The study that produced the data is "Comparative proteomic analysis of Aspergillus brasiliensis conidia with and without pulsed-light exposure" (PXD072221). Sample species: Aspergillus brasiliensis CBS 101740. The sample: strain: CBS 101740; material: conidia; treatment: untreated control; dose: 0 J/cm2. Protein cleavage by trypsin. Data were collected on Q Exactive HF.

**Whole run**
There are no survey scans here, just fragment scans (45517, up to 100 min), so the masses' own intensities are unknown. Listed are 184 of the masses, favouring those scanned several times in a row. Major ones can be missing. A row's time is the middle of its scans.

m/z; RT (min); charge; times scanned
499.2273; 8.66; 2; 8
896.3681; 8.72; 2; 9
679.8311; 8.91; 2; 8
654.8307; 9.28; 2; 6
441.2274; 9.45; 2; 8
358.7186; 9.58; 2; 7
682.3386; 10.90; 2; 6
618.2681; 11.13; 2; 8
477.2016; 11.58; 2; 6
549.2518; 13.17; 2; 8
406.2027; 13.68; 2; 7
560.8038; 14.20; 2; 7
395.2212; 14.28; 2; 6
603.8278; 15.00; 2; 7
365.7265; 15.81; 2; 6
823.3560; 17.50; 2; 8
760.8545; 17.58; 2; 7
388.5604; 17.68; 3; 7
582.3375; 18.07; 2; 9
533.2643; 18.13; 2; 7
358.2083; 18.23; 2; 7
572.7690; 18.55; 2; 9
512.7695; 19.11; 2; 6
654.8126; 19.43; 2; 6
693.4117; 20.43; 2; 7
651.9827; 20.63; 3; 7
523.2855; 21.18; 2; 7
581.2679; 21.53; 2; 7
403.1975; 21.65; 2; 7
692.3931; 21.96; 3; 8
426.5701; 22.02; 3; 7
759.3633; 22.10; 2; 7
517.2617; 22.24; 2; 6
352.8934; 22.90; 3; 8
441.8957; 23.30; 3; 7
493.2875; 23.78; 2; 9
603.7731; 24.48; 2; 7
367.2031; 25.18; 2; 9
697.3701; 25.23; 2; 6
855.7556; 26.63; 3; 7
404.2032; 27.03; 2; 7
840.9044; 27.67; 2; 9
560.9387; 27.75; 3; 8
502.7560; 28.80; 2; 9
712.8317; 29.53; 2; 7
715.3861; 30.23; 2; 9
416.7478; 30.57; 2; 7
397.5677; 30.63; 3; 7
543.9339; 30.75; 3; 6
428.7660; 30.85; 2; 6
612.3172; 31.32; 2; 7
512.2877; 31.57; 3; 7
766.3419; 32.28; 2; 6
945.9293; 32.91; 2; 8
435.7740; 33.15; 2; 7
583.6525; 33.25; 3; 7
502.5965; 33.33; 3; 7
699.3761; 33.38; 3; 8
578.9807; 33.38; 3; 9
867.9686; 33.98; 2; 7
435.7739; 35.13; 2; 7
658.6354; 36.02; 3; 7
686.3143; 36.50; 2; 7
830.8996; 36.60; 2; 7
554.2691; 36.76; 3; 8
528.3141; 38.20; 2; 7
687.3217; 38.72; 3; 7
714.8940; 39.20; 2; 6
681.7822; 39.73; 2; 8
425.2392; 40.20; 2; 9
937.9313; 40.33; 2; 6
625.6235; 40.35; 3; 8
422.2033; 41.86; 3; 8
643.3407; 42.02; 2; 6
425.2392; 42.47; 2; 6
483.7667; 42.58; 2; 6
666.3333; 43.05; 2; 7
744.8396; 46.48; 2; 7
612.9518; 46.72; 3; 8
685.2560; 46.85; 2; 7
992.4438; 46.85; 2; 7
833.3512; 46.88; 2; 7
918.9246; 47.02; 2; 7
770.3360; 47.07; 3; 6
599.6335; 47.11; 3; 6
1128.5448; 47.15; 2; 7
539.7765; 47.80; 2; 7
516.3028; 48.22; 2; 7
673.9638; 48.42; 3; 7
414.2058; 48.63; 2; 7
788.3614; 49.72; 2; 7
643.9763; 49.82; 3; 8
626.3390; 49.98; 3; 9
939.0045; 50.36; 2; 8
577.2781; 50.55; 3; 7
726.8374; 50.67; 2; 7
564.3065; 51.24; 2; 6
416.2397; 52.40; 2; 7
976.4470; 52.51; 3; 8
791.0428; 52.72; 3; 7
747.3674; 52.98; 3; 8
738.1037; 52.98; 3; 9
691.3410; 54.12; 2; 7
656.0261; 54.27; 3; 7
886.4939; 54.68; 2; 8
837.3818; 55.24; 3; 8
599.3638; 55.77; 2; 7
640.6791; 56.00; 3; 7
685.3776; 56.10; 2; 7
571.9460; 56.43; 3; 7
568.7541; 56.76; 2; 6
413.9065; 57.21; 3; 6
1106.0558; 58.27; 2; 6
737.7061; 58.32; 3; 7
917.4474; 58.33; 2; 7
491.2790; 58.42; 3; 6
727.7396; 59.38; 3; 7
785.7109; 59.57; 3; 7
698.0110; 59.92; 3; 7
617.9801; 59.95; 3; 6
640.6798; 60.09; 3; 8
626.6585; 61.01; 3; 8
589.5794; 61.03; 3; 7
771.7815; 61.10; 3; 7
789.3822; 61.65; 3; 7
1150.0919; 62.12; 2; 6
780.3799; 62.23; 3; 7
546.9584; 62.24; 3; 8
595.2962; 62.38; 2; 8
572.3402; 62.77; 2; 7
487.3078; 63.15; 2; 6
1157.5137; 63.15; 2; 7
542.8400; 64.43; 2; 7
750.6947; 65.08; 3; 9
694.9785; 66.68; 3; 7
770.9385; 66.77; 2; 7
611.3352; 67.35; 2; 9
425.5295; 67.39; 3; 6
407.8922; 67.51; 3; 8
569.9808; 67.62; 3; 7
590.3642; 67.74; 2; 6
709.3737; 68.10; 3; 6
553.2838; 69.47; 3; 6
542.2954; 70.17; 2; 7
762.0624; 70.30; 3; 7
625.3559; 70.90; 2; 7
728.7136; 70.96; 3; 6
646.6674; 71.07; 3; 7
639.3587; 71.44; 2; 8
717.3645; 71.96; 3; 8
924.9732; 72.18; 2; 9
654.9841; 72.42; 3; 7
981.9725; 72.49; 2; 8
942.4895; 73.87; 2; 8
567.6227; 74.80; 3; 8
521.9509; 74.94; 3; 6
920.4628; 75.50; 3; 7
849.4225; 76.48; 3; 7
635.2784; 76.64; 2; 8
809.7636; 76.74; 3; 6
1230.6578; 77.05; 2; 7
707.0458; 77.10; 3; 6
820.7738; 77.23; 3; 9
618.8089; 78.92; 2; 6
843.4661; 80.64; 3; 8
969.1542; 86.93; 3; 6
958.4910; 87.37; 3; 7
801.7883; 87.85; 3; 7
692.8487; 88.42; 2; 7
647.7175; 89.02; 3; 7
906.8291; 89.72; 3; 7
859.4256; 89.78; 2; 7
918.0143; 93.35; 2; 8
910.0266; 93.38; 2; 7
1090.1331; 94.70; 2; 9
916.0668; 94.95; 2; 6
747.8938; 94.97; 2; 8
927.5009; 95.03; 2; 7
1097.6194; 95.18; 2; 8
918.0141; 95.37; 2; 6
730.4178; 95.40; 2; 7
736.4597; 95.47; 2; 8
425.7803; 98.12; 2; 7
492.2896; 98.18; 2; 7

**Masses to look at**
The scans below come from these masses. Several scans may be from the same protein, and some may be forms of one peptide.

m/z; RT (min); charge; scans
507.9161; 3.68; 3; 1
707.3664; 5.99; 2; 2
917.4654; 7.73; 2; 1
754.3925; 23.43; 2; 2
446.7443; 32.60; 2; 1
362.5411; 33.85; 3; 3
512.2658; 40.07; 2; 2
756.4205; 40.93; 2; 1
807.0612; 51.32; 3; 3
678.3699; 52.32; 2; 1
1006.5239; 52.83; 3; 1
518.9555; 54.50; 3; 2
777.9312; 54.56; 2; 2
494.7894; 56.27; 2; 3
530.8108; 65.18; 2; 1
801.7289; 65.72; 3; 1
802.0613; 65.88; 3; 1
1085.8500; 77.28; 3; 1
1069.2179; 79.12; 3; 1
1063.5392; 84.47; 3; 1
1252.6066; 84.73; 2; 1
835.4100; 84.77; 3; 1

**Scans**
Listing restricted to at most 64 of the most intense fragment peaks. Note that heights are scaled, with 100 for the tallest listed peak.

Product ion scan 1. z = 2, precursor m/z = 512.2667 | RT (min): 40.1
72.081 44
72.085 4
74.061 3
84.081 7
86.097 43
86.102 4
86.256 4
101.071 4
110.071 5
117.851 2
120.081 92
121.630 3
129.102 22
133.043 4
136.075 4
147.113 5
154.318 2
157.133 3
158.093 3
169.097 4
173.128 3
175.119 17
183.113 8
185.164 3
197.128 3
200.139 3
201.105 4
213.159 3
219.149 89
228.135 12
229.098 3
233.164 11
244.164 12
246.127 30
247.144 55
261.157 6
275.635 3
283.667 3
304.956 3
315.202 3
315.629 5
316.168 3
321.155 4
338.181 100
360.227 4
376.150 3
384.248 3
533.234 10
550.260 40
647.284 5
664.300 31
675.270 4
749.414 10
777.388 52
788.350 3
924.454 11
Peak annotations: Imm-V = 72.08 | Imm-L/I = 86.10 | Imm-F = 120.08 | Imm-Y = 136.08 | y1-NH3+ = 158.09 | y1+ = 175.12 | internal-LN-CO = 200.14 | a2+ = 219.15 | internal-LN = 228.14 | internal-FL-CO = 233.16 | b2+ = 247.14 | internal-FL = 261.16 | y4++ = 275.64 | y2-NH3+ = 321.16 | y2+ = 338.18 | b3+ = 360.23 | internal-PDY = 376.15 | y4-NH3+ = 533.23 | y4+ = 550.26 | y5+ = 664.30 | y6+ = 777.39 | y7+ = 924.45
Proposed peptide: VFLNPDYR (confident)
Protein: Fatty acid synthase subunit alpha (ASPBRDRAFT_205359, A0A1L9UUG5)

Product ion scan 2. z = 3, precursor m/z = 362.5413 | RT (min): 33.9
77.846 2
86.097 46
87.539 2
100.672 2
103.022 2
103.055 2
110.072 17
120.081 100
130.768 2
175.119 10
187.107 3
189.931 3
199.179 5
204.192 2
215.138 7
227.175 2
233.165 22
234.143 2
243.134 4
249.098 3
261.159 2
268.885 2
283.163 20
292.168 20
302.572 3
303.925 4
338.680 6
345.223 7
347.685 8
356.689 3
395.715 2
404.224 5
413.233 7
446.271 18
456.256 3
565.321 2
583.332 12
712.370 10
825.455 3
Peak annotations: Imm-L/I = 86.10 | Imm-H = 110.07 | Imm-F = 120.08 | y1+ = 175.12 | internal-IL-CO = 199.18 | internal-LE-CO = 215.14 | internal-IL = 227.18 | a2+ = 233.17 | internal-LE = 243.13 | b2+ = 261.16 | y5-H2O++ = 283.16 | y5++ = 292.17 | y3+ = 345.22 | y6-H2O++ = 347.69 | y6++ = 356.69 | y7-H2O++ = 404.22 | y7++ = 413.23 | y4+ = 446.27 | b8++ = 456.26 | y5-H2O+ = 565.32 | y5+ = 583.33 | y6+ = 712.37 | y7+ = 825.46
Proposed peptide: FILEHTGIR (confident)
Protein: Fatty acid synthase subunit alpha (ASPBRDRAFT_205359, A0A1L9UUG5)

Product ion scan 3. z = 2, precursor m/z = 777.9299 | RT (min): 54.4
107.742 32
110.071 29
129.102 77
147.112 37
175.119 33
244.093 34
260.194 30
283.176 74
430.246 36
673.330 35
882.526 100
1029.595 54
Peak annotations: y1-H2O+ = 129.10 | y1+ = 147.11 | b2+ = 244.09 | y2+ = 260.19 | internal-PGK = 283.18 | internal-PGKF = 430.25 | b6+ = 673.33 | y8+ = 882.53 | y9+ = 1029.60
Proposed peptide: ENPGKFPSPLLDIK (probable)
Protein: Fatty acid synthase subunit alpha (ASPBRDRAFT_205359, A0A1L9UUG5)

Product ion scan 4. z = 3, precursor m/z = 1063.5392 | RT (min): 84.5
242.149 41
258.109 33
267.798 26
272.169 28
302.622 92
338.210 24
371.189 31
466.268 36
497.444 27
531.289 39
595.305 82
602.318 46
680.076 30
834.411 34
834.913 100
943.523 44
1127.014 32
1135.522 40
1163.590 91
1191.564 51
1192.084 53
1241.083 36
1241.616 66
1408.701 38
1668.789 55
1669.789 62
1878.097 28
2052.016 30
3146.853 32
Peak annotations: b3+ = 338.21 | internal-LQE = 371.19 | b4+ = 466.27 | b5+ = 595.31 | y14++ = 834.91 | y20++ = 1191.56 | b18+ = 2052.02
Proposed peptide: [Gln->pyro-Glu]-QLLQEIVIQEDLDPFEASKETAEEFKR (possible)
Protein: Fatty acid synthase subunit alpha (ASPBRDRAFT_205359, A0A1L9UUG5), if the peptide is right

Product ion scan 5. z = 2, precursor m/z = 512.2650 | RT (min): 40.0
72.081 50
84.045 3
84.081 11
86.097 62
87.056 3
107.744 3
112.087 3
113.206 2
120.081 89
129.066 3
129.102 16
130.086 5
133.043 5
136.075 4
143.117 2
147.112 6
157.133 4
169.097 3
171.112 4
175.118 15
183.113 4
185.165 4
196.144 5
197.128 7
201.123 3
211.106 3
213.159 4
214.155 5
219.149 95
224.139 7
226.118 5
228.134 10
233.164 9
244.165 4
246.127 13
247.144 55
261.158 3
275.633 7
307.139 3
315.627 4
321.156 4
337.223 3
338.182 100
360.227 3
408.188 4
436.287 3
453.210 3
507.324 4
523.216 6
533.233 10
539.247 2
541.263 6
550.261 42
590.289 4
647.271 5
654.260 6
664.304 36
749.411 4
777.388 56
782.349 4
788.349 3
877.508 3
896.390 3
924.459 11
The same precursor as scan 1 and at about the same time. Recurring here: that scan's b3+, y1+, y2+, y4+, y4++, y5+, y6+ and y7+.
Peak annotations: Imm-V = 72.08 | Imm-L/I = 86.10 | Imm-N = 87.06 | Imm-R-NH3 = 112.09 | Imm-F = 120.08 | Imm-Y = 136.08 | y1+ = 175.12 | a2+ = 219.15 | internal-LN = 228.13 | internal-FL-CO = 233.16 | b2+ = 247.14 | internal-FL = 261.16 | y4++ = 275.63 | y2-NH3+ = 321.16 | y2+ = 338.18 | b3+ = 360.23 | y3+ = 453.21 | y4-NH3+ = 533.23 | y4+ = 550.26 | y5-NH3+ = 647.27 | y5+ = 664.30 | y6+ = 777.39 | y7+ = 924.46
Proposed peptide: VFLNPDYR (confident)
Protein: Fatty acid synthase subunit alpha (ASPBRDRAFT_205359, A0A1L9UUG5)

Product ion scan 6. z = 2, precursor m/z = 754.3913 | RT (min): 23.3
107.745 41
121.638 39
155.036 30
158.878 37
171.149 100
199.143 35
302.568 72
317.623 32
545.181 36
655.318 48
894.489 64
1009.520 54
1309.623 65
Peak annotations: a2+ = 171.15 | b2+ = 199.14 | y11++ = 655.32 | y7+ = 894.49 | y8+ = 1009.52 | y11+ = 1309.62
Proposed peptide: VVNGEDSEVLYKR (probable)
Protein: Fatty acid synthase subunit alpha (ASPBRDRAFT_205359, A0A1L9UUG5)

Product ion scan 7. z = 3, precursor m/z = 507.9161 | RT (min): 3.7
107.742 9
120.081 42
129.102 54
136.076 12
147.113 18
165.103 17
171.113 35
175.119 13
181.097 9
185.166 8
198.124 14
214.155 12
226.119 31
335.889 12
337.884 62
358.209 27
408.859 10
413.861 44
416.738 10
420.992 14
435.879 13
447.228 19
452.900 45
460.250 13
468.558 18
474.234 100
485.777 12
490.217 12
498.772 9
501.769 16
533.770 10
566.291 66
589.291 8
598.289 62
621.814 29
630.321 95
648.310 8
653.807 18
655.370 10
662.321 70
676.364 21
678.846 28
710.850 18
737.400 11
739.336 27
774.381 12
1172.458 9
Peak annotations: a2+ = 171.11 | y1+ = 175.12 | b2-H2O+ = 181.10 | y7++ = 416.74 | y8++ = 460.25 | y12+++ = 474.23 | y9-CH4SO++ = 501.77 | y9++ = 533.77 | y10-CH4SO++ = 566.29 | y10-H2O++ = 589.29 | y10++ = 598.29 | y11-CH4SO++ = 630.32 | y11-NH3++ = 653.81 | y11++ = 662.32 | y6+ = 676.36 | y12-CH4SO++ = 678.85 | y12++ = 710.85
Proposed peptide: TPQEM[Oxidation]SRPTTTTR (confident)
Protein: Fatty acid synthase subunit alpha (ASPBRDRAFT_205359, A0A1L9UUG5)

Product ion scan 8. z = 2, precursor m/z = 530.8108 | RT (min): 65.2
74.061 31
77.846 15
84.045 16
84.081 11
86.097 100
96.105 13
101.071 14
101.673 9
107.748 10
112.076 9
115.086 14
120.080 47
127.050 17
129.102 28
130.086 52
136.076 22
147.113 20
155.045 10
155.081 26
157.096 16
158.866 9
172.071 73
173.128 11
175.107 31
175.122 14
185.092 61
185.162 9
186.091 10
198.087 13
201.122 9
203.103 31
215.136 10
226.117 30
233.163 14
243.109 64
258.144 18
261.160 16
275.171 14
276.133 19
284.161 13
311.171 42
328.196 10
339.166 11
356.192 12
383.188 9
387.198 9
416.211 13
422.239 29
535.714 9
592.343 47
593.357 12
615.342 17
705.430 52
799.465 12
Peak annotations: Imm-Q-NH3 = 84.05 | Imm-K-NH3 = 84.08 | Imm-L/I = 86.10 | Imm-Q = 101.07 | Imm-F = 120.08 | y1-H2O+ = 129.10 | y1-NH3+ = 130.09 | y1+ = 147.11 | b2-NH3+ = 155.05 | b2+ = 172.07 | internal-IF-CO = 233.16 | b3+ = 243.11 | y2-NH3+ = 258.14 | internal-IF = 261.16 | y2+ = 275.17 | internal-FQ = 276.13 | a4+ = 328.20 | b4-NH3+ = 339.17 | b4+ = 356.19 | y3+ = 422.24 | y5+ = 592.34 | y6+ = 705.43
Proposed peptide: GNALLGIFQK (confident)
Protein: Fatty acid synthase subunit alpha (ASPBRDRAFT_205359, A0A1L9UUG5)

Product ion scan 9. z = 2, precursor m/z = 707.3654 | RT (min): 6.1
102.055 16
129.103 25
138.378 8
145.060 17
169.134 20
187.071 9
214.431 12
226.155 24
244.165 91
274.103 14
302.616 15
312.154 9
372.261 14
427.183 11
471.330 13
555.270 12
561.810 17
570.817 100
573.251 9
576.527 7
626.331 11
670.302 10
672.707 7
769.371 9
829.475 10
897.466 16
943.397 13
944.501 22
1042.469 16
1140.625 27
Peak annotations: Imm-E = 102.06 | y1-H2O+ = 129.10 | b2+ = 145.06 | internal-GE = 187.07 | y2-H2O+ = 226.16 | y2+ = 244.17 | b3+ = 274.10 | internal-PVD = 312.15 | y3+ = 372.26 | internal-PVDD = 427.18 | y4+ = 471.33 | y10-H2O++ = 561.81 | y10++ = 570.82 | y11-H2O++ = 626.33 | internal-PVDDKD = 670.30 | y7+ = 829.48 | b9+ = 943.40 | y8+ = 944.50 | b10+ = 1042.47 | y10+ = 1140.63
Proposed peptide: SGEPVDDKDVKPK (confident)
Protein: Fatty acid synthase subunit alpha (ASPBRDRAFT_205359, A0A1L9UUG5)

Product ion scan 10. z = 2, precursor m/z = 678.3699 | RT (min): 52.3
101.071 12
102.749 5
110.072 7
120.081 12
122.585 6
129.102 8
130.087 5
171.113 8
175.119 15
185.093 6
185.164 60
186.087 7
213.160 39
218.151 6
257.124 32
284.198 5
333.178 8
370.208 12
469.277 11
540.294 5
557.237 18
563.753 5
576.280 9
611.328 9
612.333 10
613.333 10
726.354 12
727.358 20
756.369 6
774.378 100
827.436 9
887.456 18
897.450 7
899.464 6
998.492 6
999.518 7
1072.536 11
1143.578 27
Peak annotations: Imm-Q = 101.07 | y1-H2O+ = 129.10 | y1-NH3+ = 130.09 | internal-VA = 171.11 | a2+ = 185.16 | internal-GQ = 186.09 | b2+ = 213.16 | y2+ = 218.15 | internal-AGQ = 257.12 | b3+ = 284.20 | y3+ = 333.18 | internal-AGQI = 370.21 | b5+ = 469.28 | internal-PTGWD = 557.24 | y5+ = 576.28 | y7-H2O+ = 756.37 | y7+ = 774.38 | y8+ = 887.46 | y9-NH3+ = 998.49 | y10+ = 1072.54 | y11+ = 1143.58
Proposed peptide: LVAGQIPTGWDAK (confident)
Protein: Fatty acid synthase subunit alpha (ASPBRDRAFT_205359, A0A1L9UUG5)

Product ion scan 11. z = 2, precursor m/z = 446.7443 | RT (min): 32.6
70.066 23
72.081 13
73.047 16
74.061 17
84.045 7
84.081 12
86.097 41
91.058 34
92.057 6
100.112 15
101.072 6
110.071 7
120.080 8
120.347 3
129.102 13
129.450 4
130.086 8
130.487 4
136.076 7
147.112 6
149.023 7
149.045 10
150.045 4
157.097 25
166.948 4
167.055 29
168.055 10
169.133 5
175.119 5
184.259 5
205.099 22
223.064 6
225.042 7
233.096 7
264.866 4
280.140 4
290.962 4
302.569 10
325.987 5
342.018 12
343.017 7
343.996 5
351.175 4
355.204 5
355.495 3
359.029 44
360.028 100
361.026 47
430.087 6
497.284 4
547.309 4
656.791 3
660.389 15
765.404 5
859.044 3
Peak annotations: a1+ = 74.06 | Imm-E-H2O = 84.05 | Imm-K-NH3 = 84.08 | Imm-L/I = 86.10 | y1-H2O+ = 129.10 | y1-NH3+ = 130.09 | y1+ = 147.11 | a2+ = 205.10 | b2+ = 233.10 | y5+ = 547.31 | y6+ = 660.39
Proposed peptide: TMIESLAK (probable)
Protein: Fatty acid synthase subunit alpha (ASPBRDRAFT_205359, A0A1L9UUG5)

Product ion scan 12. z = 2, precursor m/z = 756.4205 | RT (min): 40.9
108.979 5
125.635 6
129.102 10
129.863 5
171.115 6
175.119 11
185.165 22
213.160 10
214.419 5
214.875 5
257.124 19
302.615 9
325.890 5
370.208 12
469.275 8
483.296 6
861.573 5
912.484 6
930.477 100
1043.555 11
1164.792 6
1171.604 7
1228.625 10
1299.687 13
Against scan 10, this peptide measures about 156.10 Da heavier. Shared peaks include scan 10's b2+ and b5+. Shifted by that mass: that scan's y7+ to 930.48 (y8+ here), y8+ to 1043.56 (y9+ here), y10+ to 1228.63 (y11+ here), y11+ to 1299.69 (y12+ here).
Peak annotations: y1+ = 175.12 | a2+ = 185.17 | b2+ = 213.16 | internal-AGQ = 257.12 | internal-AGQI = 370.21 | b5+ = 469.28 | y8-H2O+ = 912.48 | y8+ = 930.48 | y9+ = 1043.56 | y10+ = 1171.60 | y11+ = 1228.63 | y12+ = 1299.69
Proposed peptide: LVAGQIPTGWDAKR (probable)
Protein: Fatty acid synthase subunit alpha (ASPBRDRAFT_205359, A0A1L9UUG5)

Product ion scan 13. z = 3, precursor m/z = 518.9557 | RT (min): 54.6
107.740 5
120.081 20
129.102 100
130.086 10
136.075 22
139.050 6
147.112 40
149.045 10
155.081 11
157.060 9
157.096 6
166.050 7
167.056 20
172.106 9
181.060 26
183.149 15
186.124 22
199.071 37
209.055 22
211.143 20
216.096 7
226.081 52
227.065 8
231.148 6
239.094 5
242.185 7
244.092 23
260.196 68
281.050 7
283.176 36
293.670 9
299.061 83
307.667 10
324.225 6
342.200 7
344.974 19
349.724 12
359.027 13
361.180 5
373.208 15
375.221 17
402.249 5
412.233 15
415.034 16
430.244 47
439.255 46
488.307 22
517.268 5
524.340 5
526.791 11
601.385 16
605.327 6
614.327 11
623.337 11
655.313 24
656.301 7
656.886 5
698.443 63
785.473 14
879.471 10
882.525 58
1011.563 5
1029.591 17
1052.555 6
Same neutral mass as scan 3, in a different charge state and at about the same time. Recurring here: that scan's b2+, y1+, y2+, y8+ and y9+.
Peak annotations: Imm-F = 120.08 | y1-H2O+ = 129.10 | y1-NH3+ = 130.09 | y1+ = 147.11 | a2+ = 216.10 | b2-H2O+ = 226.08 | b2-NH3+ = 227.07 | y2-H2O+ = 242.19 | b2+ = 244.09 | y2+ = 260.20 | internal-PGK = 283.18 | internal-PLL = 324.23 | internal-LLD = 342.20 | y6++ = 349.72 | y3+ = 375.22 | internal-PGKF = 430.24 | internal-PLLD = 439.26 | y4+ = 488.31 | y5+ = 601.39 | internal-PGKFPS = 614.33 | internal-PSPLLD = 623.34 | b6-H2O+ = 655.31 | b6-NH3+ = 656.30 | y6+ = 698.44 | y7+ = 785.47 | y8+ = 882.53 | y9+ = 1029.59
Proposed peptide: ENPGKFPSPLLDIK (confident)
Protein: Fatty acid synthase subunit alpha (ASPBRDRAFT_205359, A0A1L9UUG5)

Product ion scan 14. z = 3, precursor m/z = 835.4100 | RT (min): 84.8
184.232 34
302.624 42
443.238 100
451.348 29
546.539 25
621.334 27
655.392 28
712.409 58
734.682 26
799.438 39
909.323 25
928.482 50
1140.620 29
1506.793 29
Peak annotations: y4+ = 443.24 | y6+ = 655.39 | y7+ = 712.41 | y8+ = 799.44 | y9+ = 928.48 | y11+ = 1140.62
Proposed peptide: GAAGAWMFNGC[Carbamidomethyl]LQVLESGLVPGNR (probable)
Protein: Fatty acid synthase subunit alpha (ASPBRDRAFT_205359, A0A1L9UUG5)

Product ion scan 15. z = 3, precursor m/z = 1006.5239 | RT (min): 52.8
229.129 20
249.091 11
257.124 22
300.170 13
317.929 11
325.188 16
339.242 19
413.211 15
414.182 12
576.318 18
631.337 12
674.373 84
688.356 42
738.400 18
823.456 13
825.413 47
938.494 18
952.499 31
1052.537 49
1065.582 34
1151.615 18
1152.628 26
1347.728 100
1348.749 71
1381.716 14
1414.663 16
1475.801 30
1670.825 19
Peak annotations: a4+ = 229.13 | b4+ = 257.12 | y9++ = 413.21 | y12++ = 576.32 | y7+ = 631.34 | y14++ = 674.37 | y8+ = 688.36 | y16++ = 738.40 | b9+ = 823.46 | y9+ = 825.41 | y10+ = 938.49 | b10+ = 952.50 | y11+ = 1052.54 | b11+ = 1065.58 | y12+ = 1151.62 | b12+ = 1152.63 | y14+ = 1347.73 | y16+ = 1475.80 | b18+ = 1670.83
Proposed peptide: GAGAPLKDIEISSDSTGAPVVNLHGAAAEAAK (probable)
Protein: Fatty acid synthase subunit alpha (ASPBRDRAFT_205359, A0A1L9UUG5)

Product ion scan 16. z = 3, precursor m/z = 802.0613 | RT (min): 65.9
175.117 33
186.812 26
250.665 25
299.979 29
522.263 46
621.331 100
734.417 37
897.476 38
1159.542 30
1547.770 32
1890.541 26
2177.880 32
Peak annotations: y1+ = 175.12 | y4+ = 522.26 | y5+ = 621.33 | y6+ = 734.42 | y7+ = 897.48
Proposed peptide: NADNVDKVMEKFDYIVYPSR picked at isotope +1 (probable)
Protein: Fatty acid synthase subunit alpha (ASPBRDRAFT_205359, A0A1L9UUG5)

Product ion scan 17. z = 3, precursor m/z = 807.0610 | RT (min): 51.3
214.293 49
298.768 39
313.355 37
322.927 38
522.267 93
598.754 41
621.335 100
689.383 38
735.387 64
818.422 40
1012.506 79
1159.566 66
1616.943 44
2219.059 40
Peak annotations: y4+ = 522.27 | y5+ = 621.34 | y8+ = 1012.51 | y9+ = 1159.57
Proposed peptide: NADNVDKVM[Oxidation]EKFDYIVYPSR (possible)
Protein: Fatty acid synthase subunit alpha (ASPBRDRAFT_205359, A0A1L9UUG5), if the peptide is right

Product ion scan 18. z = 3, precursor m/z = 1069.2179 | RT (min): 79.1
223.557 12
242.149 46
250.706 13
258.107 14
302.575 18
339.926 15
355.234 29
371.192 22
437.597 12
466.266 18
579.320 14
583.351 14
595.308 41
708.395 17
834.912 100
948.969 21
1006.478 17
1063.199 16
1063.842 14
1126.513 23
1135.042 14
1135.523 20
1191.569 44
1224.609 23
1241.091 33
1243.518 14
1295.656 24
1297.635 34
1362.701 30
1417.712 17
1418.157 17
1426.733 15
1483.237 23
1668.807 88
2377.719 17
Peak annotations: b2+ = 242.15 | internal-QE = 258.11 | b3+ = 355.23 | internal-LQE = 371.19 | b4-NH3+ = 466.27 | y4+ = 579.32 | b5-NH3+ = 595.31 | b6-NH3+ = 708.40 | y14++ = 834.91 | y16++ = 948.97 | y17++ = 1006.48 | prec-H2O+++ = 1063.20 | y19-NH3++ = 1126.51 | y19++ = 1135.04 | y20++ = 1191.57 | y10+ = 1224.61 | y21++ = 1241.09 | y11+ = 1295.66 | y22++ = 1297.64 | y24-NH3++ = 1417.71 | y14+ = 1668.81
Proposed peptide: QLLQEIVIQEDLDPFEASKETAEEFKR (probable)
Protein: Fatty acid synthase subunit alpha (ASPBRDRAFT_205359, A0A1L9UUG5)

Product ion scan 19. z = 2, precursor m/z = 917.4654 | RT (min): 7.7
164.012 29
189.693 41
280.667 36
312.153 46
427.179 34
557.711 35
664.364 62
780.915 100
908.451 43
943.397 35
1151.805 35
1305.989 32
Compared with scan 9, the neutral mass is about 420.20 Da heavier. Shared peaks include that scan's b9+. Moved by the same mass, divided by the ion's charge: scan 9's y2+ to 664.36 (y5+ here), y10++ to 780.92 (y13++ here).
Peak annotations: internal-PVD = 312.15 | internal-PVDD = 427.18 | y5+ = 664.36 | y13++ = 780.92 | prec-H2O++ = 908.45 | b9+ = 943.40
Proposed peptide: SGEPVDDKDVKPKYEK (possible)
Protein: Fatty acid synthase subunit alpha (ASPBRDRAFT_205359, A0A1L9UUG5), if the peptide is right

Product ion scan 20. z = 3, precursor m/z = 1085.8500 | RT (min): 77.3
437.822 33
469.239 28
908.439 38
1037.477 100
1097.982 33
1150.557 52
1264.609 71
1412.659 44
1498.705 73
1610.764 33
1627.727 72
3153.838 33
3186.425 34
Peak annotations: y7+ = 908.44 | y8+ = 1037.48 | y9+ = 1150.56 | y10+ = 1264.61 | y12+ = 1498.71 | b16-H2O+ = 1610.76 | y13+ = 1627.73
Proposed peptide: ANASEDSKVGVDVENIESFNIENETFIER (possible)
Protein: Fatty acid synthase subunit alpha (ASPBRDRAFT_205359, A0A1L9UUG5), if the peptide is right

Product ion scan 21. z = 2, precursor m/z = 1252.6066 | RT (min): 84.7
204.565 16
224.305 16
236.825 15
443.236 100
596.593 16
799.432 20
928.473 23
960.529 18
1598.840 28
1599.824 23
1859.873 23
The same neutral mass as scan 14, at another charge and at about the same time. Recurring here: scan 14's y4+, y8+ and y9+.
Peak annotations: y4+ = 443.24 | y8+ = 799.43 | y9+ = 928.47 | y15+ = 1598.84
Proposed peptide: GAAGAWMFNGC[Carbamidomethyl]LQVLESGLVPGNR (possible)
Protein: Fatty acid synthase subunit alpha (ASPBRDRAFT_205359, A0A1L9UUG5), if the peptide is right

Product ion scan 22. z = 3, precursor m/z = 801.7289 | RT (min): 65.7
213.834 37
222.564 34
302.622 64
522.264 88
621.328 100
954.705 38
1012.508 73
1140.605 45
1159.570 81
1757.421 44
Peak annotations: y4+ = 522.26 | y5+ = 621.33 | y8+ = 1012.51 | y9+ = 1159.57
Proposed peptide: NADNVDKVMEKFDYIVYPSR (possible)
Protein: Fatty acid synthase subunit alpha (ASPBRDRAFT_205359, A0A1L9UUG5), if the peptide is right

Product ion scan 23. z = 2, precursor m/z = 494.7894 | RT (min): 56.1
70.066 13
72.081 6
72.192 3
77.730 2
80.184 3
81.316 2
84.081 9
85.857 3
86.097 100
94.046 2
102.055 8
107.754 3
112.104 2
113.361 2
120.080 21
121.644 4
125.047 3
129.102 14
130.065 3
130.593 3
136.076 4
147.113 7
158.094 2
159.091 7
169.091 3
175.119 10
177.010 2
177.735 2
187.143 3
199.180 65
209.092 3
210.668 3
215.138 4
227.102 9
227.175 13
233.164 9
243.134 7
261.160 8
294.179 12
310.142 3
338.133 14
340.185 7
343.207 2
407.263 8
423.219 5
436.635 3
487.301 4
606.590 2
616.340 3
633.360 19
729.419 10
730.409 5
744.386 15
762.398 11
Peak annotations: Imm-P = 70.07 | Imm-K-NH3 = 84.08 | Imm-L/I = 86.10 | Imm-E = 102.06 | Imm-F = 120.08 | y1-H2O+ = 129.10 | y1+ = 147.11 | a2+ = 199.18 | internal-EP-H2O = 209.09 | internal-IE-CO = 215.14 | internal-EP = 227.10 | b2+ = 227.18 | internal-LF-CO = 233.16 | internal-IE = 243.13 | internal-LF = 261.16 | y2+ = 294.18 | internal-IEP = 340.19 | y3+ = 407.26 | y5-NH3+ = 616.34 | y5+ = 633.36 | y6-H2O+ = 744.39 | y6+ = 762.40
Proposed peptide: LIEPELFK (confident)
Protein: Fatty acid synthase subunit alpha (ASPBRDRAFT_205359, A0A1L9UUG5)

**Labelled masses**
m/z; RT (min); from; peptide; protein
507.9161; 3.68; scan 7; TPQEM[Oxidation]SRPTTTTR; Fatty acid synthase subunit alpha (A0A1L9UUG5)
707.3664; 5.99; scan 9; SGEPVDDKDVKPK; Fatty acid synthase subunit alpha (A0A1L9UUG5)
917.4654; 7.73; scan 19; SGEPVDDKDVKPKYEK (uncertain); Fatty acid synthase subunit alpha (A0A1L9UUG5), if the peptide is right
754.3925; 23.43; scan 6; VVNGEDSEVLYKR; Fatty acid synthase subunit alpha (A0A1L9UUG5)
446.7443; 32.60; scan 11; TMIESLAK; Fatty acid synthase subunit alpha (A0A1L9UUG5)
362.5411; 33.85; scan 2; FILEHTGIR; Fatty acid synthase subunit alpha (A0A1L9UUG5)
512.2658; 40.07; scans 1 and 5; VFLNPDYR; Fatty acid synthase subunit alpha (A0A1L9UUG5)
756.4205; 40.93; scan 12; LVAGQIPTGWDAKR; Fatty acid synthase subunit alpha (A0A1L9UUG5)
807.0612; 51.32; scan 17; NADNVDKVM[Oxidation]EKFDYIVYPSR (uncertain); Fatty acid synthase subunit alpha (A0A1L9UUG5), if the peptide is right
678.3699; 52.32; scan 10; LVAGQIPTGWDAK; Fatty acid synthase subunit alpha (A0A1L9UUG5)
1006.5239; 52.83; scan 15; GAGAPLKDIEISSDSTGAPVVNLHGAAAEAAK; Fatty acid synthase subunit alpha (A0A1L9UUG5)
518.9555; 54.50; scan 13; ENPGKFPSPLLDIK; Fatty acid synthase subunit alpha (A0A1L9UUG5)
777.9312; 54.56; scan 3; ENPGKFPSPLLDIK; Fatty acid synthase subunit alpha (A0A1L9UUG5)
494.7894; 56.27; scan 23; LIEPELFK; Fatty acid synthase subunit alpha (A0A1L9UUG5)
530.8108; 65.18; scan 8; GNALLGIFQK; Fatty acid synthase subunit alpha (A0A1L9UUG5)
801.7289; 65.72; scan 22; NADNVDKVMEKFDYIVYPSR (uncertain); Fatty acid synthase subunit alpha (A0A1L9UUG5), if the peptide is right
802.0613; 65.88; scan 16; NADNVDKVMEKFDYIVYPSR picked at isotope +1; Fatty acid synthase subunit alpha (A0A1L9UUG5)
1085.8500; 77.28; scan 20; ANASEDSKVGVDVENIESFNIENETFIER (uncertain); Fatty acid synthase subunit alpha (A0A1L9UUG5), if the peptide is right
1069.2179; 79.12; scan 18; QLLQEIVIQEDLDPFEASKETAEEFKR; Fatty acid synthase subunit alpha (A0A1L9UUG5)
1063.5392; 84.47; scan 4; [Gln->pyro-Glu]-QLLQEIVIQEDLDPFEASKETAEEFKR (uncertain); Fatty acid synthase subunit alpha (A0A1L9UUG5), if the peptide is right
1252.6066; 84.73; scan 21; GAAGAWMFNGC[Carbamidomethyl]LQVLESGLVPGNR (uncertain); Fatty acid synthase subunit alpha (A0A1L9UUG5), if the peptide is right
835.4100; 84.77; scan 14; GAAGAWMFNGC[Carbamidomethyl]LQVLESGLVPGNR; Fatty acid synthase subunit alpha (A0A1L9UUG5)

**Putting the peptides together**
- Scans 1, 2, 3, 5, 6, 7, 8, 9, 10, 11, 12, 13, 14, 15, 16, 18 and 23: 15 peptides of Fatty acid synthase subunit alpha (ASPBRDRAFT_205359, A0A1L9UUG5). These scans cover residues 942-954, 1055-1067, 1071-1087, 1095-1121, 1159-1172, 1336-1348, 1406-1419, 1548-1557, 1565-1608, 1693-1700, 1729-1736 and 1805-1836 of its 1862 residues. Scans 4, 17, 19, 20, 21 and 22 may belong here too.